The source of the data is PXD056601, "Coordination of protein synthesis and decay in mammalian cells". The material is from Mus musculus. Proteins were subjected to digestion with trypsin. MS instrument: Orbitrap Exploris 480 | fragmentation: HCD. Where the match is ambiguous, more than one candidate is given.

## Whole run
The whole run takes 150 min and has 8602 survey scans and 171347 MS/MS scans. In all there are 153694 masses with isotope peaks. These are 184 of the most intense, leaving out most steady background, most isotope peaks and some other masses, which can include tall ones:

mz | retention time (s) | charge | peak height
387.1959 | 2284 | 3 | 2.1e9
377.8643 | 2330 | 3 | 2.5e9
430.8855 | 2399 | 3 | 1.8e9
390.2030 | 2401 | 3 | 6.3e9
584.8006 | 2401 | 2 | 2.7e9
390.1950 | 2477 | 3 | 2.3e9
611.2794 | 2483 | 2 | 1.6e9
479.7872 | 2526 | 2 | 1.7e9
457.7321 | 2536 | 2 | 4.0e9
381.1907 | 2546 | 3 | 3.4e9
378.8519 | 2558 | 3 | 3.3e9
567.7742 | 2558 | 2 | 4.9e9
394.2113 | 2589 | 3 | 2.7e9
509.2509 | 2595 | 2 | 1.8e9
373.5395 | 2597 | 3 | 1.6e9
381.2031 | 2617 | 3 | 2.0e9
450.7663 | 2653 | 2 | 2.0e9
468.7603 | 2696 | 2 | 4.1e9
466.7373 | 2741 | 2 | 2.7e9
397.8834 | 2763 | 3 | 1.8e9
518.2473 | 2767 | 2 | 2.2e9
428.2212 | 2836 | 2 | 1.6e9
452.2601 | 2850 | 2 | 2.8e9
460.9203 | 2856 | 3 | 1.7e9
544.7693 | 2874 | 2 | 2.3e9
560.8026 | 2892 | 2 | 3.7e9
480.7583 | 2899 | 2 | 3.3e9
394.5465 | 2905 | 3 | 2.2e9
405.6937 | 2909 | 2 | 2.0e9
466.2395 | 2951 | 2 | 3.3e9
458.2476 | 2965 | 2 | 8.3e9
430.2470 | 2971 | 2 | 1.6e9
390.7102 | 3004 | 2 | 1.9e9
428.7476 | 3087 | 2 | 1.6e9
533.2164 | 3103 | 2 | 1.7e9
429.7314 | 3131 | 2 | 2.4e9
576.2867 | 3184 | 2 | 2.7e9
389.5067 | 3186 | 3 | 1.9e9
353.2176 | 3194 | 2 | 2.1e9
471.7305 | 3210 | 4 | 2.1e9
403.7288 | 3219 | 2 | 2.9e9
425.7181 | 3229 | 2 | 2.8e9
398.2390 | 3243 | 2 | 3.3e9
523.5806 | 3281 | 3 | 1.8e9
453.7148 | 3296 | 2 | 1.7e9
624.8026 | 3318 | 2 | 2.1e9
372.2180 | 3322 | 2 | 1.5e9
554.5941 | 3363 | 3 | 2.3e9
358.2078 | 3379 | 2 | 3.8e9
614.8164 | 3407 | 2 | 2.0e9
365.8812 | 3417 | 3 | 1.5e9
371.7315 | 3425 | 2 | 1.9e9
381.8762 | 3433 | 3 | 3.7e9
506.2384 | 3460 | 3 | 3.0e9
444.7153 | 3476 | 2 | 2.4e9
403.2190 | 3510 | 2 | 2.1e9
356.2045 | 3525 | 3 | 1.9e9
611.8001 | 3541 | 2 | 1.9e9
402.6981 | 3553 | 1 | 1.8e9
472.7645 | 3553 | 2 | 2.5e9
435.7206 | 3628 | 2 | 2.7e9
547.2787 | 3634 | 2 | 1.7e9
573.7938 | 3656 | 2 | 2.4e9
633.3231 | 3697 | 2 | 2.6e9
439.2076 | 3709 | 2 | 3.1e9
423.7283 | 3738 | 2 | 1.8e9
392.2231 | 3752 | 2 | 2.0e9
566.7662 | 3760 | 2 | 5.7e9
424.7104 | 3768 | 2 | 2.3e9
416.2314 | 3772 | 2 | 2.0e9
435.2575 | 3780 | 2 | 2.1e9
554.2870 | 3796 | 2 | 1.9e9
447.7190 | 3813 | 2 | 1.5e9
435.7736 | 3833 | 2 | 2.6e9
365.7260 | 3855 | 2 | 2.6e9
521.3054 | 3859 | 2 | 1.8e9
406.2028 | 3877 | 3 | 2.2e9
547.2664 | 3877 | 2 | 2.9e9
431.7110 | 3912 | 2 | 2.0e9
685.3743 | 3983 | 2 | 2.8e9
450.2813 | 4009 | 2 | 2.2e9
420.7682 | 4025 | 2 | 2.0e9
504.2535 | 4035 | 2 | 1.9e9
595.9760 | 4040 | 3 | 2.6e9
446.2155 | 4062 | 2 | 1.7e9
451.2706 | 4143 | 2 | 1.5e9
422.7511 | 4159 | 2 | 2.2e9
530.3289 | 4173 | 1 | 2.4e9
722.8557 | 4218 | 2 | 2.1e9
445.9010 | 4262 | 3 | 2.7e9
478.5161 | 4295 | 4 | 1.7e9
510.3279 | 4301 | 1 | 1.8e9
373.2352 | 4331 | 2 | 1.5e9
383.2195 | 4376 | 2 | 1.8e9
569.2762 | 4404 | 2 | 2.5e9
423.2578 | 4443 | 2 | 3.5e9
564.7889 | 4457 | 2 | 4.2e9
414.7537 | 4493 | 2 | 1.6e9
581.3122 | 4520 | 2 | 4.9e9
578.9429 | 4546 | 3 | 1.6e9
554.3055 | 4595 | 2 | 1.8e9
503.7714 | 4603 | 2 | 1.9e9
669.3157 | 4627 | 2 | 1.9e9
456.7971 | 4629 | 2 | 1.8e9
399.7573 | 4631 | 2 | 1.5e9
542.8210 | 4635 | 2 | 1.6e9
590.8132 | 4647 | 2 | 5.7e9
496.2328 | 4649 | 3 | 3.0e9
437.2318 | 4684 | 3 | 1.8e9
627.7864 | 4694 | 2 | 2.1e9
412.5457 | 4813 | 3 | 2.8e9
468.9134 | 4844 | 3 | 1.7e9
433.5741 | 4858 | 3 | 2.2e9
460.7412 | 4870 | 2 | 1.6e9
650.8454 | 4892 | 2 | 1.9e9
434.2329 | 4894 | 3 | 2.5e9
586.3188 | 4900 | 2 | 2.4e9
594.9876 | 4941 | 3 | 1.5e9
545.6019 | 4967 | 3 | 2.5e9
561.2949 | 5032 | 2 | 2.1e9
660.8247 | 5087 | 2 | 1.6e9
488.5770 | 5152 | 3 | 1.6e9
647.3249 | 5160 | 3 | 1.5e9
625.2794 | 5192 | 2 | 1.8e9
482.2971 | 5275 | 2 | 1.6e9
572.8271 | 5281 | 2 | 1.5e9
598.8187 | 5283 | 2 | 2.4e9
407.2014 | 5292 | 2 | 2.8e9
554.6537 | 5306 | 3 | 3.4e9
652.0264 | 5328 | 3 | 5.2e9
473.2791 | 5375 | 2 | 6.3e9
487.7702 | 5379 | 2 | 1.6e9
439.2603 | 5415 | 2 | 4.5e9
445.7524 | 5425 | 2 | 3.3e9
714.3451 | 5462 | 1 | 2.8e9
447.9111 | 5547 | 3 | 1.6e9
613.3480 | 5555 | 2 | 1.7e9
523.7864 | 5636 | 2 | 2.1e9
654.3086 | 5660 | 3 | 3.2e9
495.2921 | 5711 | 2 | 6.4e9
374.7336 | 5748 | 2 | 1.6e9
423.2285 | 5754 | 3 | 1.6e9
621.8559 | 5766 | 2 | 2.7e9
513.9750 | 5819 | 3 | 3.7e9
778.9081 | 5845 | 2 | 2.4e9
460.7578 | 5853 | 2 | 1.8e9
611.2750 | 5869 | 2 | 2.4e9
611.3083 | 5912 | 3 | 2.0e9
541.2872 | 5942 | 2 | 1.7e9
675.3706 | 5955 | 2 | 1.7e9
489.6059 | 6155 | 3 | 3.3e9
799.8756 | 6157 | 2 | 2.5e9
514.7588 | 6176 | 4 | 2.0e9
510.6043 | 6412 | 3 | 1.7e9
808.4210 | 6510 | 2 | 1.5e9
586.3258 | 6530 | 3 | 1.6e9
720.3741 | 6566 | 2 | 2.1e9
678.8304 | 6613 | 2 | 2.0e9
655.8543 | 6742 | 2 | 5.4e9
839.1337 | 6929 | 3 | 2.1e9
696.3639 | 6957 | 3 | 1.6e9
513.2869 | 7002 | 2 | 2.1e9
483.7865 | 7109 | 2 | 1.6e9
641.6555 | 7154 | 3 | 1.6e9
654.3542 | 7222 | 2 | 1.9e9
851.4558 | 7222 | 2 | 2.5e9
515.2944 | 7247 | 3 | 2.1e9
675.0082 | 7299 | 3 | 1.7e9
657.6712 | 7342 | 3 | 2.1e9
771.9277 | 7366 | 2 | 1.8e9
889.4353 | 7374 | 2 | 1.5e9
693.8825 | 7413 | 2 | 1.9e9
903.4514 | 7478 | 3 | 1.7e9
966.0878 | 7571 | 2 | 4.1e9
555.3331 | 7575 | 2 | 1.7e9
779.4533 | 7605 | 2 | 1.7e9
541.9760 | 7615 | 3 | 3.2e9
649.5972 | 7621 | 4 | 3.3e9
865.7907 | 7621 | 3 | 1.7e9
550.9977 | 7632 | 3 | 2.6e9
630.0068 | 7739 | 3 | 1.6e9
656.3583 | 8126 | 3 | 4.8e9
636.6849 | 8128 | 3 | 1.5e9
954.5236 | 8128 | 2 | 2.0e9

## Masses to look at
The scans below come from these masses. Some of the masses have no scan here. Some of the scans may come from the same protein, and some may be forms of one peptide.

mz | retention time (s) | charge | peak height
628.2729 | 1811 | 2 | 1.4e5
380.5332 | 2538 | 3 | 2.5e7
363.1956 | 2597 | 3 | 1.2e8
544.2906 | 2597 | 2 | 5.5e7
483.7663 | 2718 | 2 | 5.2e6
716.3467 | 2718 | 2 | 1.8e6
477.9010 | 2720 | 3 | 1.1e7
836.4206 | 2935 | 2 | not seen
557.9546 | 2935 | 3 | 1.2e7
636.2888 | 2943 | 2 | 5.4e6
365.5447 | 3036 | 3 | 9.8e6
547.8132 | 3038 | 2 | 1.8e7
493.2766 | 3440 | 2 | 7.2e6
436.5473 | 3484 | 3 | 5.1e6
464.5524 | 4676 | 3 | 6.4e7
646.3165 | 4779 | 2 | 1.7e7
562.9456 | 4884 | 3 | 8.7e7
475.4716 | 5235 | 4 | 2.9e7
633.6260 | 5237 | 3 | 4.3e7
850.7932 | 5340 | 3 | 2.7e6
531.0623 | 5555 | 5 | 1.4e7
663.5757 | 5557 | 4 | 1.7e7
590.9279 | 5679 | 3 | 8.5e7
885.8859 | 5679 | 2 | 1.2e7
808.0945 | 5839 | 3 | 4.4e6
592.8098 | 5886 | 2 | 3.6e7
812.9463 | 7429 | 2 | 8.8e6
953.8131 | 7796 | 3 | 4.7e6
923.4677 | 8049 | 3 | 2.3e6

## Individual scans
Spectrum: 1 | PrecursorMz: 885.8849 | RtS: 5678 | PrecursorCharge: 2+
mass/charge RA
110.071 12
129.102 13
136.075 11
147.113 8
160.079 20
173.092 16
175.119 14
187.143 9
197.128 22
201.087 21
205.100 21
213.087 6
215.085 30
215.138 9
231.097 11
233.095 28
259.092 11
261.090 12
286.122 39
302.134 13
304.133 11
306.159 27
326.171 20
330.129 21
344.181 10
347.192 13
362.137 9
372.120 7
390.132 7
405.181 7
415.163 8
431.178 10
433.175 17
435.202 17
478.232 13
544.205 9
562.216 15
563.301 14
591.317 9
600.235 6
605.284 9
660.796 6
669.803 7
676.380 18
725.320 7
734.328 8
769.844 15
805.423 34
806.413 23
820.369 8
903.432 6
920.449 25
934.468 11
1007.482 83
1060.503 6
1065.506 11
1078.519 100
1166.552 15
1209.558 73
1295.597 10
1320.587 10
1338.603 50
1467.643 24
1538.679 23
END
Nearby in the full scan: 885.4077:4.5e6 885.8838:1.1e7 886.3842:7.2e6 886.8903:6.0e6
Ion assignments:
| m/z | ion |
|---|---|
| 175.119 | y1 +R |
| 306.159 | y2 +M |
| 435.202 | y3 +E |
| 563.301 | y4 +K |
| 676.380 | y5 +L |
| 805.423 | y6 +E |
| 920.449 | y7 +D |
| 1007.482 | y8 +S |
| 1078.519 | y9 +A |
| 1209.558 | y10 +M |
| 605.284 | y10²⁺ |
| 1338.603 | y11 +E |
| 669.803 | y11²⁺ |
| 1467.643 | y12 +E |
| 734.328 | y12²⁺ |
| 1538.679 | y13 +A |
| 769.844 | y13²⁺ |
| 820.369 | y14²⁺ +T |
| 233.095 | b2 +MT |
| 304.133 | b3 +A |
| 433.175 | b4 +E |
| 562.216 | b5 +E |
| 1060.503 | y9-H2O |
| 1320.587 | y11-H2O |
| 660.796 | y11-H2O²⁺ |
| 725.320 | y12-H2O²⁺ |
| 215.085 | b2-H2O |
| 286.122 | b3-H2O |
| 415.163 | b4-H2O |
| 544.205 | b5-H2O |
| 205.100 | a2 |
| 405.181 | a4 |
| 173.092 | int TA |
| 201.087 | int AE |
| 231.097 | int EE-CO |
| 259.092 | int EE |
| 261.090 | int EM |
| 302.134 | int TAE |
| 330.129 | int AEE |
| 372.120 | int EEM-H2O |
| 390.132 | int EEM |
| 431.178 | int TAEE |
Putative peptide: MTAEEMASDELKEMR, probability 0.99
Protein: Transcription elongation factor A protein 1 (Tcea1, P10711)
Probable second peptide in the scan: LTEMETMQSQLMAEK (2+), giving y1 147.113, b2 215.138, b3 344.181, y3 347.192, y4 478.232, y5 591.317, y7 806.413, y8 934.468, y9 1065.506, y10 1166.552, y11 1295.597

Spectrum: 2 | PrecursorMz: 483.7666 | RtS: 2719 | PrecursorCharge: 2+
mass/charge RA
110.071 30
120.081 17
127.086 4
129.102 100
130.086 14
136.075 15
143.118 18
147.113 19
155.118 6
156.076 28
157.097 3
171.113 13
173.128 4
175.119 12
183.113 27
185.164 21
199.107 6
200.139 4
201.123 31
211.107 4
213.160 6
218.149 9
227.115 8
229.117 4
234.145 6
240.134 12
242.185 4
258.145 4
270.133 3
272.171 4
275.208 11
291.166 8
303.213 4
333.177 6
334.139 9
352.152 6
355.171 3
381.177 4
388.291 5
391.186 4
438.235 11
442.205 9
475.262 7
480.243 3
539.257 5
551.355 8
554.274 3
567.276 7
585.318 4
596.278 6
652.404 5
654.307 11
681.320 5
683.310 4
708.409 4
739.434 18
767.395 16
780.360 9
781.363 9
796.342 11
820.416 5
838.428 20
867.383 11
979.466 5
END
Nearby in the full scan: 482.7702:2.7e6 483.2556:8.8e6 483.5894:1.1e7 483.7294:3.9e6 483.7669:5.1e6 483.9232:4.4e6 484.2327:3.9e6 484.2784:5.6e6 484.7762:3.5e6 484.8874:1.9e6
Ion assignments:
| m/z | ion |
|---|---|
| 147.113 | y1 +K |
| 234.145 | y2 +S |
| 291.166 | y3 +G |
| 438.235 | y4 +F |
| 567.276 | y5 +E |
| 654.307 | y6 +S |
| 767.395 | y7 +L |
| 838.428 | y8 +A |
| 200.139 | b2 +KA |
| 820.416 | b8 |
| 129.102 | y1-H2O |
| 130.086 | y1-NH3 |
| 211.107 | y4-NH3²⁺ |
| 183.113 | b2-NH3 |
| 334.139 | int EFG |
| 120.081 | Imm-F |
Putative peptide: KALSEFGSK, probability 0.99
Protein: Cytoskeleton-associated protein 5 (Ckap5, A2AGT5)
Probable second peptide in the scan: VADNSFDAK (2+), giving b2 171.113, y2 218.149, y3 333.177, y4 480.243, y6 681.320, y7 796.342, y8 867.383

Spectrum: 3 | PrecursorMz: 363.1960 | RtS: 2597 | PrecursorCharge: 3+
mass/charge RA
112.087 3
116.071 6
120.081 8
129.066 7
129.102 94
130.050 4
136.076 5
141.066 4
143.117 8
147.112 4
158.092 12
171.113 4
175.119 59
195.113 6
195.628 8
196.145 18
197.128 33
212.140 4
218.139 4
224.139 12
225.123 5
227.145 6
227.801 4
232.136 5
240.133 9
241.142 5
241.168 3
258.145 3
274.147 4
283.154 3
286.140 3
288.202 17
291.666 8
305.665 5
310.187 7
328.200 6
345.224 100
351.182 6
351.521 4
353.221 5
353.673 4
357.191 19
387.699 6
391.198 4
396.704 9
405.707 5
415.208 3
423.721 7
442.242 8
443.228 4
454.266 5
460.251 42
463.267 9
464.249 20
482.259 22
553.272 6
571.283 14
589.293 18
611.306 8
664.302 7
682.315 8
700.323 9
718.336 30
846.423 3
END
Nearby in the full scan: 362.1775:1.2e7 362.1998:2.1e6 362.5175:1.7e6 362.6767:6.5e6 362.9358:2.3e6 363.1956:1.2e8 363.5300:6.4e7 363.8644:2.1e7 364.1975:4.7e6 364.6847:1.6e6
Ion assignments:
| m/z | ion |
|---|---|
| 175.119 | y1 +R |
| 288.202 | y2 +L |
| 345.224 | y3 +G |
| 460.251 | y4 +D |
| 589.293 | y5 +E |
| 718.336 | y6 +E |
| 846.423 | y7 +K |
| 423.721 | y7²⁺ |
| 158.092 | y1-NH3 |
| 328.200 | y3-NH3 |
| 442.242 | y4-H2O |
| 443.228 | y4-NH3 |
| 571.283 | y5-H2O |
| 700.323 | y6-H2O |
| 415.208 | y7-NH3²⁺ |
| 224.139 | b2-H2O |
| 225.123 | b2-NH3 |
| 353.221 | b3-NH3 |
| 482.259 | b4-NH3 |
| 241.142 | b4-H2O²⁺ |
| 611.306 | b5-NH3 |
| 305.665 | b5-H2O²⁺ |
| 357.191 | precursor-H2O³⁺ |
| 143.117 | int GL-CO |
| 171.113 | int GL |
| 240.133 | int KE-H2O |
| 258.145 | int KE |
| 286.140 | int DGL |
| 112.087 | Imm-R-NH3 |
Putative peptide: QLKEEDGLR, probability 0.99
Protein: Vesicle-associated membrane protein-associated protein B (Vapb, Q9QY76)

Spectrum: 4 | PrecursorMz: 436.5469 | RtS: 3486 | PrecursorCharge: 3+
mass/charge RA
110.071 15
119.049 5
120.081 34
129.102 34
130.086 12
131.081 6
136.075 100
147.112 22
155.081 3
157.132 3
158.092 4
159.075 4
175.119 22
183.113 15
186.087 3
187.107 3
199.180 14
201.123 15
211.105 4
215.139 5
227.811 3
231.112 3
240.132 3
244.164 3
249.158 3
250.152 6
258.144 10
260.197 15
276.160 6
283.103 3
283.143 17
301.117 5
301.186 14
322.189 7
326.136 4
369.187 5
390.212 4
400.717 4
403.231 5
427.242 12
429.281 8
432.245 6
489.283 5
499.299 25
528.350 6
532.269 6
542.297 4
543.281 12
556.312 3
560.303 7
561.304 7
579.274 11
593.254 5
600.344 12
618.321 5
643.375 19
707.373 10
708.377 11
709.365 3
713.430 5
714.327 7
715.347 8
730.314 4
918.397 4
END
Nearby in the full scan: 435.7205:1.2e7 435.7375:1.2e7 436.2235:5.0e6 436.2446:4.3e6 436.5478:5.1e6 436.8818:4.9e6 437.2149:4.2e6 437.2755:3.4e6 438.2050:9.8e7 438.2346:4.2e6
Ion assignments:
| m/z | ion |
|---|---|
| 147.112 | y1 +K |
| 276.160 | y2 +E |
| 593.254 | y5 +MAD |
| 730.314 | y6 +H |
| 918.397 | y8 +ST |
| 129.102 | y1-H2O |
| 130.086 | y1-NH3 |
| 258.144 | y2-H2O |
| 560.303 | b5-H2O |
| 199.180 | a2 |
| 110.071 | Imm-H |
| 136.075 | Imm-Y |
Putative peptide: LIYSTHMADEK, probability 0.99
Protein: Cytoskeleton-associated protein 5 (Ckap5, A2AGT5)

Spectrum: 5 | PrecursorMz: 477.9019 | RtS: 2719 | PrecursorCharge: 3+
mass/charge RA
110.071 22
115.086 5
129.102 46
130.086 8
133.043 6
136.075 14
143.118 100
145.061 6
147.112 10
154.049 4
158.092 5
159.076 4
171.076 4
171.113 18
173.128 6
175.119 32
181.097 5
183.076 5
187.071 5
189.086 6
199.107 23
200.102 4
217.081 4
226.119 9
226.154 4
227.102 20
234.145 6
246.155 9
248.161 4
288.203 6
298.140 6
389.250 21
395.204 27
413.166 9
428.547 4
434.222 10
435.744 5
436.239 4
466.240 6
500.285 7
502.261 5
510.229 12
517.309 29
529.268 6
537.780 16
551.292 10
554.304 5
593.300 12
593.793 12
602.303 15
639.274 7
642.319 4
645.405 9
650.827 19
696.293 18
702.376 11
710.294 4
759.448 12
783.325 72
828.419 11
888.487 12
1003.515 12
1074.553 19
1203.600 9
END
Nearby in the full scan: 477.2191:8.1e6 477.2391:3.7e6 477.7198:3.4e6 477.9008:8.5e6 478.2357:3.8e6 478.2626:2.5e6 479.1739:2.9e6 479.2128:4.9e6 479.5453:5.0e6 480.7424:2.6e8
Ion assignments:
| m/z | ion |
|---|---|
| 175.119 | y1 +R |
| 288.203 | y2 +I |
| 389.250 | y3 +T |
| 517.309 | y4 +Q |
| 645.405 | y5 +K |
| 759.448 | y6 +N |
| 888.487 | y7 +E |
| 1003.515 | y8 +D |
| 502.261 | y8²⁺ |
| 1074.553 | y9 +A |
| 537.780 | y9²⁺ |
| 1203.600 | y10 +E |
| 602.303 | y10²⁺ |
| 650.827 | y11²⁺ +P |
| 434.222 | y11³⁺ |
| 158.092 | y1-NH3 |
| 500.285 | y4-NH3 |
| 435.744 | y7-H2O²⁺ |
| 436.239 | y7-NH3²⁺ |
| 529.268 | y9-NH3²⁺ |
| 593.300 | y10-H2O²⁺ |
| 593.793 | y10-NH3²⁺ |
| 642.319 | y11-NH3²⁺ |
| 298.140 | int PEA |
| 413.166 | int PEAD |
Putative peptide: MPEADENKQTIR, probability 0.99
Protein: G1/S-specific cyclin-D1 (Ccnd1, P25322)
Probable second peptide in the scan: GISGEDGYR (2+), giving b2 171.113, y3 395.204, y4 510.229, y5 639.274, y6 696.293, y7 783.325

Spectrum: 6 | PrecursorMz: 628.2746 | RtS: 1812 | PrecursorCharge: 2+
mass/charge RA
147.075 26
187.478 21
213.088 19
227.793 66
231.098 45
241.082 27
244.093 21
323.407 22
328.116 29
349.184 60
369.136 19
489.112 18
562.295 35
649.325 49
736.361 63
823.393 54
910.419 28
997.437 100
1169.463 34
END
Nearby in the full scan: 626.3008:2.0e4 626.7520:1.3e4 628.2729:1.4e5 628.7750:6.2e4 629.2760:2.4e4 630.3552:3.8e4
Ion assignments:
| m/z | ion |
|---|---|
| 349.184 | y3 +SSR |
| 562.295 | y5 +NV |
| 649.325 | y6 +S |
| 736.361 | y7 +S |
| 823.393 | y8 +S |
| 910.419 | y9 +S |
| 241.082 | b2-H2O |
| 328.116 | b3-H2O |
| 231.098 | a2 |
Putative peptide: EESSSSSNVSSR, probability 0.99
Protein: Transcription elongation factor A protein 1 (Tcea1, P10711)

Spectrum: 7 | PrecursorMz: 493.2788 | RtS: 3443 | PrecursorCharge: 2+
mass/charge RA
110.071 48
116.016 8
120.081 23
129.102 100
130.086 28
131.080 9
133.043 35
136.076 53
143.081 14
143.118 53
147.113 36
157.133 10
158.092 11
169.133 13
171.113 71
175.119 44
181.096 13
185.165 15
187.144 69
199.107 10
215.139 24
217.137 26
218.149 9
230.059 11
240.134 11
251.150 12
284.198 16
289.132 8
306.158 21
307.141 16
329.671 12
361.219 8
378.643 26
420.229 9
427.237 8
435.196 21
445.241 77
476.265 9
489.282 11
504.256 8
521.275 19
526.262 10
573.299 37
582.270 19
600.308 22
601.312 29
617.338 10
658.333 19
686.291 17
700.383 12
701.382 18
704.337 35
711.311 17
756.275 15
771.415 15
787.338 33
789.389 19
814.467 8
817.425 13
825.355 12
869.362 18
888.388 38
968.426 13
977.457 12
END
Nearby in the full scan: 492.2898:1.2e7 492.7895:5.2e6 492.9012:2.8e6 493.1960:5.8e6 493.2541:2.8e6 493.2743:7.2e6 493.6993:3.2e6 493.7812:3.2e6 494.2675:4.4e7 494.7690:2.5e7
Ion assignments:
| m/z | ion |
|---|---|
| 147.113 | y1 +K |
| 307.141 | y2 +C[Carbamidomethyl] |
| 420.229 | y3 +L |
| 521.275 | y4 +T |
| 658.333 | y5 +H |
| 329.671 | y5²⁺ |
| 771.415 | y6 +L |
| 215.139 | b2 +TL |
| 129.102 | y1-H2O |
| 130.086 | y1-NH3 |
| 289.132 | y2-H2O |
| 187.144 | a2 |
| 110.071 | Imm-H |
| 133.043 | Imm-C(cam) |
Putative peptide: TLLHTLC[Carbamidomethyl]K, probability 0.99
Protein: Cytoskeleton-associated protein 5 (Ckap5, A2AGT5)
Probable second peptide in the scan: AVIMGAPGSGK (2+), giving b2 171.113, b3 284.198, y5 445.241, y7 573.299, y8 704.337, y9 817.425

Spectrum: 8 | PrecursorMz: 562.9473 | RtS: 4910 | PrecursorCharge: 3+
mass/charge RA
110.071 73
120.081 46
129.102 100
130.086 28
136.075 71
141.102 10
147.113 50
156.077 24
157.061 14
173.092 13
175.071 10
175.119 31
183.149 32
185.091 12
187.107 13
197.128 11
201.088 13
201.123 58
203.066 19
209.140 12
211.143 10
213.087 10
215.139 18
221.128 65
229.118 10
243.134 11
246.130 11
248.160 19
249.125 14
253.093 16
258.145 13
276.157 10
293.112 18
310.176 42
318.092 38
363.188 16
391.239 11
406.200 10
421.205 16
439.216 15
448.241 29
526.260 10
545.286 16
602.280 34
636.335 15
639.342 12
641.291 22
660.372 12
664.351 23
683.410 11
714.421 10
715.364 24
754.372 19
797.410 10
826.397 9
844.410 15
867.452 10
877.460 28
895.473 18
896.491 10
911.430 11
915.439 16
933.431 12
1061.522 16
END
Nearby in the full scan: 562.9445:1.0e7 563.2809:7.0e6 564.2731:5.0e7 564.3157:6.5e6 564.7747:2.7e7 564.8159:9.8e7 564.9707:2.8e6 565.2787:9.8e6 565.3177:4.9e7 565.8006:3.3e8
Ion assignments:
| m/z | ion |
|---|---|
| 147.113 | y1 +K |
| 310.176 | y2 +Y |
| 439.216 | y3 +E |
| 715.364 | y5 +LY |
| 844.410 | y6 +E |
| 915.439 | y7 +A |
| 602.280 | b5 |
| 129.102 | y1-H2O |
| 130.086 | y1-NH3 |
| 421.205 | y3-H2O |
| 641.291 | b6-H2O |
| 754.372 | b7-H2O |
| 826.397 | b8-NH3 |
| 136.075 | Imm-Y |
Putative peptide: ENTKEGLAELYEYK, probability 0.99
Protein: Cytoskeleton-associated protein 5 (Ckap5, A2AGT5)

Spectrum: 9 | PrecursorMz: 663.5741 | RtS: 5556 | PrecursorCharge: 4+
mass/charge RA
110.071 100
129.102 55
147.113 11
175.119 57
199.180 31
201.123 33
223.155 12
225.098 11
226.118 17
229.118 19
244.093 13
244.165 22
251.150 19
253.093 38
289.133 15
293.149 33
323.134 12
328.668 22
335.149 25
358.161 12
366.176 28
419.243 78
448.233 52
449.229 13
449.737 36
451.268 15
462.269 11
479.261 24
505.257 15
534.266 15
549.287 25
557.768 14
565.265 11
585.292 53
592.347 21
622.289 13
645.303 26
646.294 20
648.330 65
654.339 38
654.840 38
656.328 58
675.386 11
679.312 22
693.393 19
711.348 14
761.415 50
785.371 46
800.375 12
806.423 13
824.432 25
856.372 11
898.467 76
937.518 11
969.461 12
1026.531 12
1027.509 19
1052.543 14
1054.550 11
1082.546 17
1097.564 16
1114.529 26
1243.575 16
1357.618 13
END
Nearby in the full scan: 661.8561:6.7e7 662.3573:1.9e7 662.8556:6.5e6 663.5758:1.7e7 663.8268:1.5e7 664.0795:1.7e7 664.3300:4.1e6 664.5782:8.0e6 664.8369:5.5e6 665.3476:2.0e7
Ion assignments:
| m/z | ion |
|---|---|
| 175.119 | y1 +R |
| 335.149 | y2 +C[Carbamidomethyl] |
| 448.233 | y3 +L |
| 585.292 | y4 +H |
| 293.149 | y4²⁺ |
| 656.328 | y5 +A |
| 328.668 | y5²⁺ |
| 785.371 | y6 +E |
| 1114.529 | y9 +SEL |
| 557.768 | y9²⁺ |
| 1243.575 | y10 +E |
| 622.289 | y10²⁺ |
| 1357.618 | y11 +N |
| 679.312 | y11²⁺ |
| 800.375 | y13²⁺ +NK |
| 479.261 | b4 |
| 592.347 | b5 +L |
| 693.393 | b6 +T |
| 824.432 | b7 +M |
| 937.518 | b8 +I |
| 1052.543 | b9 +D |
| 675.386 | b6-H2O |
| 806.423 | b7-H2O |
| 199.180 | a2 |
| 451.268 | a4 |
| 201.123 | int LD-CO |
| 223.155 | int HL-CO |
| 225.098 | int DH-CO |
| 229.118 | int LD |
| 244.093 | int NE |
| 251.150 | int HL |
| 253.093 | int DH |
| 366.176 | int LDH |
| 110.071 | Imm-H |
Putative peptide: ILDHLTMIDNKNESELEAHLC[Carbamidomethyl]R, probability 0.90
Protein: Cytoskeleton-associated protein 5 (Ckap5, A2AGT5)

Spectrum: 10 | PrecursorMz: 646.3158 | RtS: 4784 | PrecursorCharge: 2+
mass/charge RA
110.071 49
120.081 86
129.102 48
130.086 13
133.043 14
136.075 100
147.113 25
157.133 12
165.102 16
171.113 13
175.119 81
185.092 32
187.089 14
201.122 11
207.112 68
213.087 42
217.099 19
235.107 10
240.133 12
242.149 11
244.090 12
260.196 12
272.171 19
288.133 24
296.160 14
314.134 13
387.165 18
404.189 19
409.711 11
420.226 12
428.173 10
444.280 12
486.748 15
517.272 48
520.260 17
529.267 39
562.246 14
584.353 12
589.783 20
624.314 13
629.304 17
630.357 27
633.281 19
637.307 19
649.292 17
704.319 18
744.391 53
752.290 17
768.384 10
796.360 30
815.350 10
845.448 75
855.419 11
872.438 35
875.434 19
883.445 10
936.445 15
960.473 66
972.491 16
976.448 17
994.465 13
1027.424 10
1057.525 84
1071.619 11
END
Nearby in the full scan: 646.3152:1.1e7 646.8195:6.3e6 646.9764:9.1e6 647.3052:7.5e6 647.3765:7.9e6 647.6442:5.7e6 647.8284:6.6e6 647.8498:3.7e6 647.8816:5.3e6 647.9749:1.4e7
Ion assignments:
| m/z | ion |
|---|---|
| 175.119 | y1 +R |
| 404.189 | y3 +ND |
| 517.272 | y4 +L |
| 630.357 | y5 +L |
| 744.391 | y6 +N |
| 845.448 | y7 +T |
| 960.473 | y8 +D |
| 1057.525 | y9 +P |
| 529.267 | y9²⁺ |
| 235.107 | b2 +AY |
| 387.165 | y3-NH3 |
| 520.260 | y9-H2O²⁺ |
| 217.099 | b2-H2O |
| 207.112 | a2 |
| 637.307 | precursor-H2O²⁺ |
| 185.092 | int PD-CO |
| 213.087 | int PD |
| 314.134 | int PDT |
| 428.173 | int PDTN |
| 136.075 | Imm-Y |
Putative peptide: AYPDTNLLNDR, probability 0.99
Protein: G1/S-specific cyclin-D1 (Ccnd1, P25322)
Probable second peptide in the scan: FSREEFPTLQAAGDQDK (3+), giving y1 147.113, y5 562.246, y6 633.281, b5 649.292, y7 704.319, b6 796.360, b8 994.465

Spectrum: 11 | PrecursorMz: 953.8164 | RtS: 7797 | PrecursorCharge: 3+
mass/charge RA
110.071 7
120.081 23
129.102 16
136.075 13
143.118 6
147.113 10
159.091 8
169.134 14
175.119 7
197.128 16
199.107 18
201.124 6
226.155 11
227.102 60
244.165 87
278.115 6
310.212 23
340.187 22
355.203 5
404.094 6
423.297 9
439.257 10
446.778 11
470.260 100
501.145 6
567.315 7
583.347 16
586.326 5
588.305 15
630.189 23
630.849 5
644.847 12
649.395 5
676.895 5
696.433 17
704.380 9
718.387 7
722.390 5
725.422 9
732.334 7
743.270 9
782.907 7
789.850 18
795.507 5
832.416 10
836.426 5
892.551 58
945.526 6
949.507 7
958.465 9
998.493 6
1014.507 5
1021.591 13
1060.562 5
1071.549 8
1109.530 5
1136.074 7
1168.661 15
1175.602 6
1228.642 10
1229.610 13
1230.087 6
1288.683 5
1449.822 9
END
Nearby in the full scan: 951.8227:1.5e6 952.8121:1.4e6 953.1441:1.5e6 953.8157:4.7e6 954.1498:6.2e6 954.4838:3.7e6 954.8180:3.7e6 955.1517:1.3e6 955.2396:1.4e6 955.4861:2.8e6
Ion assignments:
| m/z | ion |
|---|---|
| 147.113 | y1 +K |
| 244.165 | y2 +P |
| 470.260 | y4 +PE |
| 583.347 | y5 +I |
| 696.433 | y6 +L |
| 892.551 | y8 +PV |
| 446.778 | y8²⁺ |
| 1021.591 | y9 +E |
| 1168.661 | y10 +F |
| 945.526 | y16²⁺ |
| 404.094 | b3 +C[Pyro-carbamidomethyl]EM |
| 501.145 | b4 +P |
| 630.189 | b5 +E |
| 743.270 | b6 +L |
| 732.334 | b12²⁺ |
| 789.850 | b13²⁺ +D |
| 129.102 | y1-H2O |
| 226.155 | y2-H2O |
| 169.134 | int PV-CO |
| 197.128 | int PV |
| 199.107 | int PE-CO |
| 227.102 | int PE |
| 310.212 | int PVL |
| 340.187 | int PEL |
| 423.297 | int PVLI |
| 439.257 | int PELV |
| 567.315 | int PELVQ |
| 649.395 | int PVLIPE |
| 110.071 | Imm-H |
| 120.081 | Imm-F |
Putative peptide: C[Pyro-carbamidomethyl]EMPELVQHKLDDIFEPVLIPEPK, probability 0.70
Protein: Cytoskeleton-associated protein 5 (Ckap5, A2AGT5), if the peptide is right

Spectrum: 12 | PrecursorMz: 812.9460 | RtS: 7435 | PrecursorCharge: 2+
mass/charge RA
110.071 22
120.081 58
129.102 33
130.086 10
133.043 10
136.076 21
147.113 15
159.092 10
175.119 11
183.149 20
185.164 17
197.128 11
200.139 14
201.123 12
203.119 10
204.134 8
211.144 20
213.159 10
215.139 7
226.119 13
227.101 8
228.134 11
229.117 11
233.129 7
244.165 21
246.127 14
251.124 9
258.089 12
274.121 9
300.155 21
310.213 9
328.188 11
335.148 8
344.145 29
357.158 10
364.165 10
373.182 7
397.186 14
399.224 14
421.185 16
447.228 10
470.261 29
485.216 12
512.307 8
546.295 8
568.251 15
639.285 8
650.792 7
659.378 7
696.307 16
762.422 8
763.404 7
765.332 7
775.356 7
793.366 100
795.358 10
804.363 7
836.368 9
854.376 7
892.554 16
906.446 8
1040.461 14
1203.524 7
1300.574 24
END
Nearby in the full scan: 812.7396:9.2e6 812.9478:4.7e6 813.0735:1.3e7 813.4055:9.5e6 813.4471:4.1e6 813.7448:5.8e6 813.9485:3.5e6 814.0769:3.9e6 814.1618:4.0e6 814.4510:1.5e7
Ion assignments:
| m/z | ion |
|---|---|
| 147.113 | y1 +K |
| 244.165 | y2 +P |
| 470.261 | y4 +PE |
| 892.554 | y8 |
| 229.117 | b2 +LD |
| 344.145 | b3 +D |
| 129.102 | y1-H2O |
| 130.086 | y1-NH3 |
| 201.123 | a2 |
| 310.213 | int PVL |
| 120.081 | Imm-F |
Putative peptide: LDDIFEPVLIPEPK, probability 0.90
Protein: Cytoskeleton-associated protein 5 (Ckap5, A2AGT5)

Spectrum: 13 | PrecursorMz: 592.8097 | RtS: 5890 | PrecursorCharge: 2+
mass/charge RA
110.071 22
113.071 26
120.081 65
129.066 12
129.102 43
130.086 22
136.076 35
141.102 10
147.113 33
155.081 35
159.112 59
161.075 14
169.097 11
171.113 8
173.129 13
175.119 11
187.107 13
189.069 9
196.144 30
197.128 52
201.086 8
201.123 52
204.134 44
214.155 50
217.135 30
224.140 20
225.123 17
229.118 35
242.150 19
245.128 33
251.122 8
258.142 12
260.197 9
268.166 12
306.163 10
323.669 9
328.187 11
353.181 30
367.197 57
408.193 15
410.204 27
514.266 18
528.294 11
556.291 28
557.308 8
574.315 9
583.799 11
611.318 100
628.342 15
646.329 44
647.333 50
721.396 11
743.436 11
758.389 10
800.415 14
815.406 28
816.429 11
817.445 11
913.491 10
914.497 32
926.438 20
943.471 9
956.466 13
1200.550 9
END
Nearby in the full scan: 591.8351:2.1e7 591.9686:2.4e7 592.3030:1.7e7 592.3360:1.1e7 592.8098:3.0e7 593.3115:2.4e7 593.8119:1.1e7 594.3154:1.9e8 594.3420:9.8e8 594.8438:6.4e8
Ion assignments:
| m/z | ion |
|---|---|
| 147.113 | y1 +K |
| 815.406 | y6 |
| 943.471 | y7 +Q |
| 242.150 | b2 +QL |
| 129.102 | y1-H2O |
| 130.086 | y1-NH3 |
| 258.142 | y2-NH3 |
| 926.438 | y7-NH3 |
| 224.140 | b2-H2O |
| 225.123 | b2-NH3 |
| 353.181 | b3-NH3 |
| 245.128 | b4-H2O²⁺ |
| 214.155 | a2 |
| 583.799 | precursor-H2O²⁺ |
| 110.071 | Imm-H |
| 120.081 | Imm-F |
Putative peptide: QLQHQQFQK, probability 0.75
Protein: Serine/threonine-protein kinase/endoribonuclease IRE1 (Ern1, Q9EQY0), if the peptide is right

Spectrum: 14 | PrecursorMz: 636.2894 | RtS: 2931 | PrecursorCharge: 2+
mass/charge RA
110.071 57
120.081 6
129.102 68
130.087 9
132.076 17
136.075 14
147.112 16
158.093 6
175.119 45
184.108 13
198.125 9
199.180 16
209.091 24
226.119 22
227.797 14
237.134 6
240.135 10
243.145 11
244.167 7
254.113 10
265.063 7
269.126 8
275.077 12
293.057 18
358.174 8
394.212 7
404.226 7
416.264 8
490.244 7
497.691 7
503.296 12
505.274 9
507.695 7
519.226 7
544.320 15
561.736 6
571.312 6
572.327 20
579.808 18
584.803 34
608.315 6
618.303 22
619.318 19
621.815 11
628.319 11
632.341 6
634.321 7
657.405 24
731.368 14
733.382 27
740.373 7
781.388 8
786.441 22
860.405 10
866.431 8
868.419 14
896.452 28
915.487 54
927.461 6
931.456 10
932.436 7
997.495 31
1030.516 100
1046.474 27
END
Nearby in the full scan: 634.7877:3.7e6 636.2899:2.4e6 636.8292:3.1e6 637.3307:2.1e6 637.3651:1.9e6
Ion assignments:
| m/z | ion |
|---|---|
| 175.119 | y1 +R |
| 404.226 | y3 +QT |
| 503.296 | y4 +V |
| 632.341 | y5 +Q[Deamidated] |
| 733.382 | y6 +T |
| 896.452 | y7 +Y |
| 997.495 | y8 +T |
| 275.077 | b2 +NC[Carbamidomethyl] |
| 158.093 | y1-NH3 |
| 490.244 | y8-H2O²⁺ |
| 136.075 | Imm-Y |
Putative peptide: NC[Carbamidomethyl]TYTQ[Deamidated]VQTR, probability 0.99
Protein: Transcription elongation factor A protein 1 (Tcea1, P10711) (or a close relative)

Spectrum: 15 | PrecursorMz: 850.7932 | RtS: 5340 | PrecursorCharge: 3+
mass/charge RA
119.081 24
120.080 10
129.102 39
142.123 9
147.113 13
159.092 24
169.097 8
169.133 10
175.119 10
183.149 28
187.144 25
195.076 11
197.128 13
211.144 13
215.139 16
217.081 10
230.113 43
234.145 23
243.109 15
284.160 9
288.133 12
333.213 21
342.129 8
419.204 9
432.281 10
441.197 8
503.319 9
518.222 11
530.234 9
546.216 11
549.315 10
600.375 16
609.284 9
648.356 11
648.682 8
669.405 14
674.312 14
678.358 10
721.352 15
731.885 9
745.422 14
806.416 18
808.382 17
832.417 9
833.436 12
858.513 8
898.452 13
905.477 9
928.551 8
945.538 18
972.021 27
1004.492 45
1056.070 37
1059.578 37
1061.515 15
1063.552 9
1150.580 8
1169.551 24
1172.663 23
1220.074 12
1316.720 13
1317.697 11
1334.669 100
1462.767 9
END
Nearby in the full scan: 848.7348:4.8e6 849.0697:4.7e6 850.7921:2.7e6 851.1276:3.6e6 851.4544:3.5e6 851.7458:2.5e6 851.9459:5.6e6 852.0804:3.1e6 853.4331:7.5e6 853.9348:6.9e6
Ion assignments:
| m/z | ion |
|---|---|
| 147.113 | y1 +K |
| 503.319 | y4 +DLK |
| 600.375 | y5 +P |
| 928.551 | y8 +EAK |
| 1316.720 | y12 |
| 972.021 | y18²⁺ |
| 1056.070 | y20²⁺ +PA |
| 230.113 | b2 +TQ |
| 129.102 | y1-H2O |
Putative peptide: TQPIPAPVEDSVSSTIEAKPDLKK, probability 0.90
Protein: Cytoskeleton-associated protein 5 (Ckap5, A2AGT5)
Probable second peptide in the scan: ITSENPDEGFKPSSGTVQELNFR (3+), giving y1 175.119, b2 215.139, y4 549.315, y5 678.358, y6 806.416, y9 1063.552, y10 1150.580, y12 1334.669, y13 1462.767

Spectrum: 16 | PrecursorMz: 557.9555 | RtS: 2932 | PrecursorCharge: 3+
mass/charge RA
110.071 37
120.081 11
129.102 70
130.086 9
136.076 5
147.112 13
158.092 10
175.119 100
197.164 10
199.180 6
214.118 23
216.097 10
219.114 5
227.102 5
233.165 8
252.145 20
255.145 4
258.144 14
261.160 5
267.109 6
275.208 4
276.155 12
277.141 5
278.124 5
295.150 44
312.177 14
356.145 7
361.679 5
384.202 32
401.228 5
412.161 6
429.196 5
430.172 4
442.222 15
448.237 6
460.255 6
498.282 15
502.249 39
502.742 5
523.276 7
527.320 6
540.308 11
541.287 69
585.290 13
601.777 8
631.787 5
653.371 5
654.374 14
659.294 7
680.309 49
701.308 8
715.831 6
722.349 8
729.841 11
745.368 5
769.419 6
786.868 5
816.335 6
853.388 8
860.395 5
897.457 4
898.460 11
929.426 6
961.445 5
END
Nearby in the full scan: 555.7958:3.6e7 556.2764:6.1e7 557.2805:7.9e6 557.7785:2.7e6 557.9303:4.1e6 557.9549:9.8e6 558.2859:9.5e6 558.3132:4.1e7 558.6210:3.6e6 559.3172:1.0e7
Ion assignments:
| m/z | ion |
|---|---|
| 147.112 | y1 +K |
| 276.155 | y2 +E |
| 502.249 | y4 +PE |
| 745.368 | y6 +KD |
| 860.395 | y7 +D |
| 961.445 | y8 +T |
| 601.777 | y11²⁺ +GPS |
| 659.294 | y12²⁺ +D |
| 715.831 | y13²⁺ +L |
| 527.320 | b5 |
| 129.102 | y1-H2O |
| 130.086 | y1-NH3 |
| 258.144 | y2-H2O |
Putative peptide: KLLDGPSTDKDPEEK, probability 0.90
Protein: Transcription elongation factor A protein 1 (Tcea1, P10711)

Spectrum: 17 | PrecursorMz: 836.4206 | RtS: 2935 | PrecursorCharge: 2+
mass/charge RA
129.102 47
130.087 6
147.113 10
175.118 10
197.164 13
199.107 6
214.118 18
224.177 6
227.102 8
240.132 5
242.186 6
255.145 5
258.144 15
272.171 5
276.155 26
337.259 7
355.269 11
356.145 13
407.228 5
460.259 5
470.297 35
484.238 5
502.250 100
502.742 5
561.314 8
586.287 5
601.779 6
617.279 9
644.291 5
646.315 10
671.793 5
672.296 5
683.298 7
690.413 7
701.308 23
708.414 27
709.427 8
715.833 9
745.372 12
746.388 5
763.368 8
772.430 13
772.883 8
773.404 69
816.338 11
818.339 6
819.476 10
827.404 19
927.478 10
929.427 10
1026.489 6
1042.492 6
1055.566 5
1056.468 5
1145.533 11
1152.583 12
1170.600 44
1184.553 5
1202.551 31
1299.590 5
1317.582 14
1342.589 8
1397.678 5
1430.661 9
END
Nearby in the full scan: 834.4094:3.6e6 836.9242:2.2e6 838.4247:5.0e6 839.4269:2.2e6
Same neutral mass as scan 16, in a different charge state and at about the same time. Shared peaks include scan 16's y1, y2, y4, y6, y11²⁺ and y13²⁺.
Ion assignments:
| m/z | ion |
|---|---|
| 147.113 | y1 +K |
| 276.155 | y2 +E |
| 502.250 | y4 +PE |
| 617.279 | y5 +D |
| 745.372 | y6 +K |
| 1145.533 | y10 |
| 1202.551 | y11 +G |
| 601.779 | y11²⁺ |
| 1317.582 | y12 +D |
| 1430.661 | y13 +L |
| 715.833 | y13²⁺ |
| 242.186 | b2 +KL |
| 355.269 | b3 +L |
| 470.297 | b4 +D |
| 927.478 | b9 |
| 1055.566 | b10 +K |
| 1170.600 | b11 +D |
| 763.368 | b14²⁺ +PEE |
| 129.102 | y1-H2O |
| 130.087 | y1-NH3 |
| 258.144 | y2-H2O |
| 484.238 | y4-H2O |
| 224.177 | b2-H2O |
| 337.259 | b3-H2O |
| 1152.583 | b11-H2O |
| 199.107 | int PE-CO |
| 227.102 | int PE |
| 356.145 | int PEE |
| 644.291 | int PSTDKD |
Putative peptide: KLLDGPSTDKDPEEK, probability 0.99
Protein: Transcription elongation factor A protein 1 (Tcea1, P10711)

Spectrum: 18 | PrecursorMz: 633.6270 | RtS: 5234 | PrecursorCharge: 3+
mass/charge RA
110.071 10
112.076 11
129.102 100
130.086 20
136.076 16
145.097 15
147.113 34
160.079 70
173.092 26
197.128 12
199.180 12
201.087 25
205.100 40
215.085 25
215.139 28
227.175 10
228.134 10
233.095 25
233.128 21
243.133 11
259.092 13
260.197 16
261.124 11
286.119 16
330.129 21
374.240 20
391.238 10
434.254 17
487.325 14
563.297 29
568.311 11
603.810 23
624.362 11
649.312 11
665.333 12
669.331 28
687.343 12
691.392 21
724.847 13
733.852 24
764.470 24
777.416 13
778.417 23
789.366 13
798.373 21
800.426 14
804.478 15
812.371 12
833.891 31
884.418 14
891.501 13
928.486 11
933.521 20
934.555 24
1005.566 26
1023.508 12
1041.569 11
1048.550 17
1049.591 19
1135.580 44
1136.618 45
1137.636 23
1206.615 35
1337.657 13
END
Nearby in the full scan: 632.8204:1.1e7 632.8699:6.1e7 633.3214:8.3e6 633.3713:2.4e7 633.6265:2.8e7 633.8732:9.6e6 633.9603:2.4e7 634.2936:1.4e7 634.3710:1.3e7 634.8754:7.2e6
Against scan 1, the neutral mass is about 128.10 Da heavier. The peaks in common include that scan's b2. Shifted by that mass: scan 1's y2 to 434.254 (y3 here), y3 to 563.297 (y4 here), y4 to 691.392 (y5 here), y5 to 804.478 (y6 here), y6 to 933.521 (y7 here).
Ion assignments:
| m/z | ion |
|---|---|
| 147.113 | y1 +K |
| 434.254 | y3 +MR |
| 563.297 | y4 +E |
| 691.392 | y5 +K |
| 804.478 | y6 +L |
| 933.521 | y7 +E |
| 1048.550 | y8 +D |
| 1135.580 | y9 +S |
| 1206.615 | y10 +A |
| 603.810 | y10²⁺ |
| 1337.657 | y11 +M |
| 669.331 | y11²⁺ |
| 733.852 | y12²⁺ +E |
| 798.373 | y13²⁺ +E |
| 833.891 | y14²⁺ +A |
| 884.418 | y15²⁺ +T |
| 233.095 | b2 +MT |
| 129.102 | y1-H2O |
| 130.086 | y1-NH3 |
| 724.847 | y12-H2O²⁺ |
| 789.366 | y13-H2O²⁺ |
| 215.085 | b2-H2O |
| 286.119 | b3-H2O |
| 205.100 | a2 |
| 330.129 | int AEE |
Putative peptide: MTAEEMASDELKEMRK, probability 0.99
Protein: Transcription elongation factor A protein 1 (Tcea1, P10711)
Probable second peptide in the scan: IIIQLSAQEPR (2+), giving b2 227.175, y6 687.343, y7 800.426, y8 928.486, y9 1041.569

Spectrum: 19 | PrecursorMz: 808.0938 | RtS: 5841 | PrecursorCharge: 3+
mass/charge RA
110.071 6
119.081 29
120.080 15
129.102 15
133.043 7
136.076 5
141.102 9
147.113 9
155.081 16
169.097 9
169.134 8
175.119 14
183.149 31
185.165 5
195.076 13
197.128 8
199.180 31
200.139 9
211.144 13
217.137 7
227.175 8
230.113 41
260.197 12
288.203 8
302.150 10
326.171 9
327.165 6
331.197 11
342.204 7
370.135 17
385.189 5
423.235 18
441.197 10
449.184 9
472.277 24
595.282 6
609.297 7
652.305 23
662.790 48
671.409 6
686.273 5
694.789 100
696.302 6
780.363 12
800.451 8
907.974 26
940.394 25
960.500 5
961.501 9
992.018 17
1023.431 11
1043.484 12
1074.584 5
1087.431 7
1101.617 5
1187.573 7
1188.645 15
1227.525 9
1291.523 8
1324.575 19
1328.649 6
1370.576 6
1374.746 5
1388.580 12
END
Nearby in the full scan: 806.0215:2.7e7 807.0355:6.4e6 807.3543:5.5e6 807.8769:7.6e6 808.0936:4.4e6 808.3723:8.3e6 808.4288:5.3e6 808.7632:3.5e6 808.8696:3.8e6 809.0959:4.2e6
Against scan 15, this peptide measures about 128.10 Da lighter. Recurring here: scan 15's b2 and y1. Shifted by that mass, divided by the ion's charge: that scan's y5 to 472.277 (y4 here), y8 to 800.451 (y7 here), y12 to 1188.645 (y11 here), y18²⁺ to 907.974 (y17²⁺ here), y20²⁺ to 992.018 (y19²⁺ here).
Ion assignments:
| m/z | ion |
|---|---|
| 147.113 | y1 +K |
| 260.197 | y2 +L |
| 472.277 | y4 +PD |
| 671.409 | y6 +AK |
| 800.451 | y7 +E |
| 1101.617 | y10 +STI |
| 1188.645 | y11 +S |
| 1374.746 | y13 +SV |
| 907.974 | y17²⁺ |
| 992.018 | y19²⁺ +PA |
| 230.113 | b2 +TQ |
| 327.165 | b3 +P |
| 129.102 | y1-H2O |
Putative peptide: TQPIPAPVEDSVSSTIEAKPDLK, probability 0.99
Protein: Cytoskeleton-associated protein 5 (Ckap5, A2AGT5)
Probable second peptide in the scan: IIPGFM[Oxidation]C[Carbamidomethyl]QGGDFTR (2+), giving y1 175.119, b2 227.175, y3 423.235, y5 595.282, y6 652.305, y7 780.363, y8 940.394, y9 1087.431, y11 1291.523, y12 1388.580

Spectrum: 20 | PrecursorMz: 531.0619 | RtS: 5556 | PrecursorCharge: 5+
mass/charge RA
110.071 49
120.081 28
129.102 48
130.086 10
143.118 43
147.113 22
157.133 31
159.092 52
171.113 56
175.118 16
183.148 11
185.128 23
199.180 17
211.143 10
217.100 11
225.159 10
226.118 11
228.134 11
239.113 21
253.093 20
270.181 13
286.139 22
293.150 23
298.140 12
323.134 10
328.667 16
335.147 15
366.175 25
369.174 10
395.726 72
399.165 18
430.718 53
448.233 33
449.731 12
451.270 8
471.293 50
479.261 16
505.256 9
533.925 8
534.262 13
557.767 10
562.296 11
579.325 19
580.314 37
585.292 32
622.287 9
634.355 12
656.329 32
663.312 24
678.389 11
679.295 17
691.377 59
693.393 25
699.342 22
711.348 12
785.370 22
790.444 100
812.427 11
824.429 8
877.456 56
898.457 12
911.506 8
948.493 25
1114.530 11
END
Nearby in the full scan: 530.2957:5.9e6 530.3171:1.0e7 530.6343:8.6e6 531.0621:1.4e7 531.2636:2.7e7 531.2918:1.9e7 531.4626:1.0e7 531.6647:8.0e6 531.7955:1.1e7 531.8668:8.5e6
The same neutral mass as scan 9, at another charge and at about the same time. Shared peaks include scan 9's y4, y4²⁺, y5, y5²⁺, y6, y9, y9²⁺ and y10²⁺.
Ion assignments:
| m/z | ion |
|---|---|
| 175.118 | y1 +R |
| 335.147 | y2 +C[Carbamidomethyl] |
| 448.233 | y3 +L |
| 585.292 | y4 +H |
| 293.150 | y4²⁺ |
| 656.329 | y5 +A |
| 328.667 | y5²⁺ |
| 785.370 | y6 +E |
| 898.457 | y7 +L |
| 449.731 | y7²⁺ |
| 1114.530 | y9 +SE |
| 557.767 | y9²⁺ |
| 622.287 | y10²⁺ +E |
| 533.925 | y13³⁺ +NKN |
| 479.261 | b4 |
| 693.393 | b6 +LT |
| 824.429 | b7 +M |
| 199.180 | a2 |
| 366.175 | int LDH |
| 110.071 | Imm-H |
| 534.262 | y13³⁺ isotope |
Putative peptide: ILDHLTMIDNKNESELEAHLC[Carbamidomethyl]R, probability 0.99
Protein: Cytoskeleton-associated protein 5 (Ckap5, A2AGT5)

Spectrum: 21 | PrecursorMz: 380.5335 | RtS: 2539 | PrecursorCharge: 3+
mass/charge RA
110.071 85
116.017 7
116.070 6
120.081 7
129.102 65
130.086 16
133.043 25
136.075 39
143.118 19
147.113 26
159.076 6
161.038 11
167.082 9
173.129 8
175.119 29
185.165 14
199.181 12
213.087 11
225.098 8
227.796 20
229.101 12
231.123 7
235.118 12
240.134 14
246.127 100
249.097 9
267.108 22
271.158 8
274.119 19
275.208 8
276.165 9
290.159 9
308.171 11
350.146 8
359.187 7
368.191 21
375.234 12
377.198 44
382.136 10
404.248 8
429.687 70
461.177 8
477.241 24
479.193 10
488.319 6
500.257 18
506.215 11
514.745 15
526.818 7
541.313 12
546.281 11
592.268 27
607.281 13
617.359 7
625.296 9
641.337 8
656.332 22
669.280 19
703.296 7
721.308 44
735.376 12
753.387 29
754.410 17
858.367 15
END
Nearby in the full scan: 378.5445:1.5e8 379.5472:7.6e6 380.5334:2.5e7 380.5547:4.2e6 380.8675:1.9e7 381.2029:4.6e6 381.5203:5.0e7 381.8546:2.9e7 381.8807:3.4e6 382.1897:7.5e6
Ion assignments:
| m/z | ion |
|---|---|
| 175.119 | y1 +R |
| 276.165 | y2 +T |
| 607.281 | y5 +MAE |
| 735.376 | b7 |
| 368.191 | b7²⁺ |
| 359.187 | b7-H2O²⁺ |
| 173.129 | a2 |
| 120.081 | Imm-F |
Putative peptide: LSFGKMAETR, probability 0.90
Protein: Persephin (Pspn, O70300)

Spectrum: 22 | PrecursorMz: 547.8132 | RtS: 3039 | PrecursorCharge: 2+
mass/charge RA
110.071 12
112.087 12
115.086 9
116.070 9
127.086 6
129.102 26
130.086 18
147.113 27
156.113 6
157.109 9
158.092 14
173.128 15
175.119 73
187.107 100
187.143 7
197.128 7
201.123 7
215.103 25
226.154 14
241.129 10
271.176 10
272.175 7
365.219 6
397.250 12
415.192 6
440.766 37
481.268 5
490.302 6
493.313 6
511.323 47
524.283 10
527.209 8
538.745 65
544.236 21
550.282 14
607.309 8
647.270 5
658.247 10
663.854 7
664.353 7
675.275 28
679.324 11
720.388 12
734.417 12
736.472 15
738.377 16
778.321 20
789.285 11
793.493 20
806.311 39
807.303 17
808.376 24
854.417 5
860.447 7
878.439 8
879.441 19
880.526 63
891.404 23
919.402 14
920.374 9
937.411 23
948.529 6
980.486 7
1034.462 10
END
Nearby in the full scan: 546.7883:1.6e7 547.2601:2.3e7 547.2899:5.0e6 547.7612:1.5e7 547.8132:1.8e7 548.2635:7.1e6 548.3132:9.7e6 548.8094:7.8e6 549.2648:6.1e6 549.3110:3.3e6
Ion assignments:
| m/z | ion |
|---|---|
| 147.113 | y1 +K |
| 511.323 | y5 |
| 736.472 | y7 +PK |
| 793.493 | y8 +G |
| 397.250 | y8²⁺ |
| 880.526 | y9 +S |
| 440.766 | y9²⁺ |
| 490.302 | y10²⁺ +V |
| 215.103 | b2 +DV |
| 738.377 | b8 |
| 129.102 | y1-H2O |
| 130.086 | y1-NH3 |
| 187.107 | a2 |
| 365.219 | int PGPL |
Putative peptide: DVSGPKPGPLK, probability 0.99
Protein: Cytoskeleton-associated protein 5 (Ckap5, A2AGT5)
Probable second peptide in the scan: REEEMMIR (2+), giving y1 175.119, b3 415.192, b4 544.236, y4 550.282, b5 675.275, y5 679.324, b7 919.402, y7 937.411

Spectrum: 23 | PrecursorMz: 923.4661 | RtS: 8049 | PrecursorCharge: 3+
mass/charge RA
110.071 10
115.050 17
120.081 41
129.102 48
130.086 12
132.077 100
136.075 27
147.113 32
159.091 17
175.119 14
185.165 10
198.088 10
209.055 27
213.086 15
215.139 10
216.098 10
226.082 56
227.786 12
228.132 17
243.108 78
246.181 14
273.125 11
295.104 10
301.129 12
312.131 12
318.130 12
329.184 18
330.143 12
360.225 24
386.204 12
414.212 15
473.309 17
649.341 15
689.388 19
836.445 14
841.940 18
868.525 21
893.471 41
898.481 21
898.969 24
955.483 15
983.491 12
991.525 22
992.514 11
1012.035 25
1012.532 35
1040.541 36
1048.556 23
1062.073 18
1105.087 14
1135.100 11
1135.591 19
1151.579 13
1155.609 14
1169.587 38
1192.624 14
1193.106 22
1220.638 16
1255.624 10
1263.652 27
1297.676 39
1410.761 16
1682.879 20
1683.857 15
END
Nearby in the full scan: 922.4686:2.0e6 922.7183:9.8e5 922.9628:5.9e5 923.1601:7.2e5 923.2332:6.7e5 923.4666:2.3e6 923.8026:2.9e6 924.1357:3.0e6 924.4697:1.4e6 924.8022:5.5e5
Ion assignments:
| m/z | ion |
|---|---|
| 147.113 | y1 +K |
| 246.181 | y2 +V |
| 360.225 | y3 +N |
| 473.309 | y4 +L |
| 689.388 | y6 +SE |
| 836.445 | y7 +F |
| 893.471 | y8 +G |
| 1040.541 | y9 +F |
| 1169.587 | y10 +E |
| 1297.676 | y11 +K |
| 649.341 | y11²⁺ |
| 1410.761 | y12 +I |
| 1682.879 | y15 +SNA |
| 841.940 | y15²⁺ |
| 898.481 | y16²⁺ +L |
| 991.525 | y17²⁺ +W |
| 1048.556 | y18²⁺ +N |
| 1105.087 | y19²⁺ +L |
| 1155.609 | y20²⁺ +T |
| 1263.652 | y22²⁺ +SE |
| 243.108 | b2 +NQ |
| 330.143 | b3 +S |
| 129.102 | y1-H2O |
| 130.086 | y1-NH3 |
| 1151.579 | y10-H2O |
| 226.082 | b2-NH3 |
| 312.131 | b3-H2O |
| 198.088 | int QS-H2O |
| 215.139 | int TL |
| 216.098 | int QS |
| 228.132 | int LN |
| 301.129 | int NW |
| 318.130 | int SET |
| 329.184 | int TLN |
| 386.204 | int LSNA |
| 414.212 | int LNW |
| 120.081 | Imm-F |
| 159.091 | Imm-W |
Putative peptide: NQSETLNWLSNAIKEFGFSELNVK, probability 0.99
Protein: Cytoskeleton-associated protein 5 (Ckap5, A2AGT5)

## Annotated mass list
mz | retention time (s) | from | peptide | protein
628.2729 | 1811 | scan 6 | EESSSSSNVSSR | Tcea1
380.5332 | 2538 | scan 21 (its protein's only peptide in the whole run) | LSFGKMAETR | Pspn (rests on one peptide)
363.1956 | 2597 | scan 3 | QLKEEDGLR | Vapb
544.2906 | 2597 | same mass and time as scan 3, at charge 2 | QLKEEDGLR | Vapb
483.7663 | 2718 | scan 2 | KALSEFGSK | Ckap5
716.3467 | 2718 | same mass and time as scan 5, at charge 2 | MPEADENKQTIR | Ccnd1
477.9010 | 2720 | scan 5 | MPEADENKQTIR | Ccnd1
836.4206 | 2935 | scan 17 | KLLDGPSTDKDPEEK | Tcea1
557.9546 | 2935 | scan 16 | KLLDGPSTDKDPEEK | Tcea1
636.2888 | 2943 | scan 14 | NC[Carbamidomethyl]TYTQ[Deamidated]VQTR | Tcea1 (or a close relative)
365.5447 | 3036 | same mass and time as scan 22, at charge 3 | DVSGPKPGPLK | Ckap5
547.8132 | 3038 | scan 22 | DVSGPKPGPLK | Ckap5
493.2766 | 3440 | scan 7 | TLLHTLC[Carbamidomethyl]K | Ckap5
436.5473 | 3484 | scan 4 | LIYSTHMADEK | Ckap5
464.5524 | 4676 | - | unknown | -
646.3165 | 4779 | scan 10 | AYPDTNLLNDR | Ccnd1
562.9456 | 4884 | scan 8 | ENTKEGLAELYEYK | Ckap5
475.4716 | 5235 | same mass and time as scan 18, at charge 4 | MTAEEMASDELKEMRK | Tcea1
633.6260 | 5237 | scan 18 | MTAEEMASDELKEMRK | Tcea1
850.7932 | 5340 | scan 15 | TQPIPAPVEDSVSSTIEAKPDLKK | Ckap5
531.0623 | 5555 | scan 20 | ILDHLTMIDNKNESELEAHLC[Carbamidomethyl]R | Ckap5
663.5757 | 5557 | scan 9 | ILDHLTMIDNKNESELEAHLC[Carbamidomethyl]R | Ckap5
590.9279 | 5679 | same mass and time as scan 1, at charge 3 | MTAEEMASDELKEMR | Tcea1
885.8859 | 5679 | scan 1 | MTAEEMASDELKEMR | Tcea1
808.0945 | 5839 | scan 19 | TQPIPAPVEDSVSSTIEAKPDLK | Ckap5
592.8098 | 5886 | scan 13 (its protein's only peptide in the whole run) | QLQHQQFQK (uncertain) | Ern1, if the peptide is right (rests on one peptide)
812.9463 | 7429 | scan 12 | LDDIFEPVLIPEPK | Ckap5
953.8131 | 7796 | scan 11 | C[Pyro-carbamidomethyl]EMPELVQHKLDDIFEPVLIPEPK (uncertain) | Ckap5, if the peptide is right
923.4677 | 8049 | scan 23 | NQSETLNWLSNAIKEFGFSELNVK | Ckap5

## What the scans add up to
- Scans 1, 6, 14, 16, 17 and 18: 5 peptides of Transcription elongation factor A protein 1 (Tcea1, P10711). These scans cover residues 75-89, 105-116, 223-238 and 270-279 of its 301 residues. 1 of the peptides could also come from a close relative.
- Scans 2, 4, 7, 8, 9, 12, 15, 19, 20, 22 and 23: 10 peptides of Cytoskeleton-associated protein 5 (Ckap5, A2AGT5). These scans cover residues 150-158, 534-544, 731-754, 1103-1126, 1510-1523, 1594-1604, 1762-1769, 1775-1796 and 1844-1857 of its 2032 residues. Scan 11 may belong here too.
- Scans 5 and 10: 2 peptides of G1/S-specific cyclin-D1 (Ccnd1, P25322). These scans cover residues 16-26 and 168-179 of its 295 residues.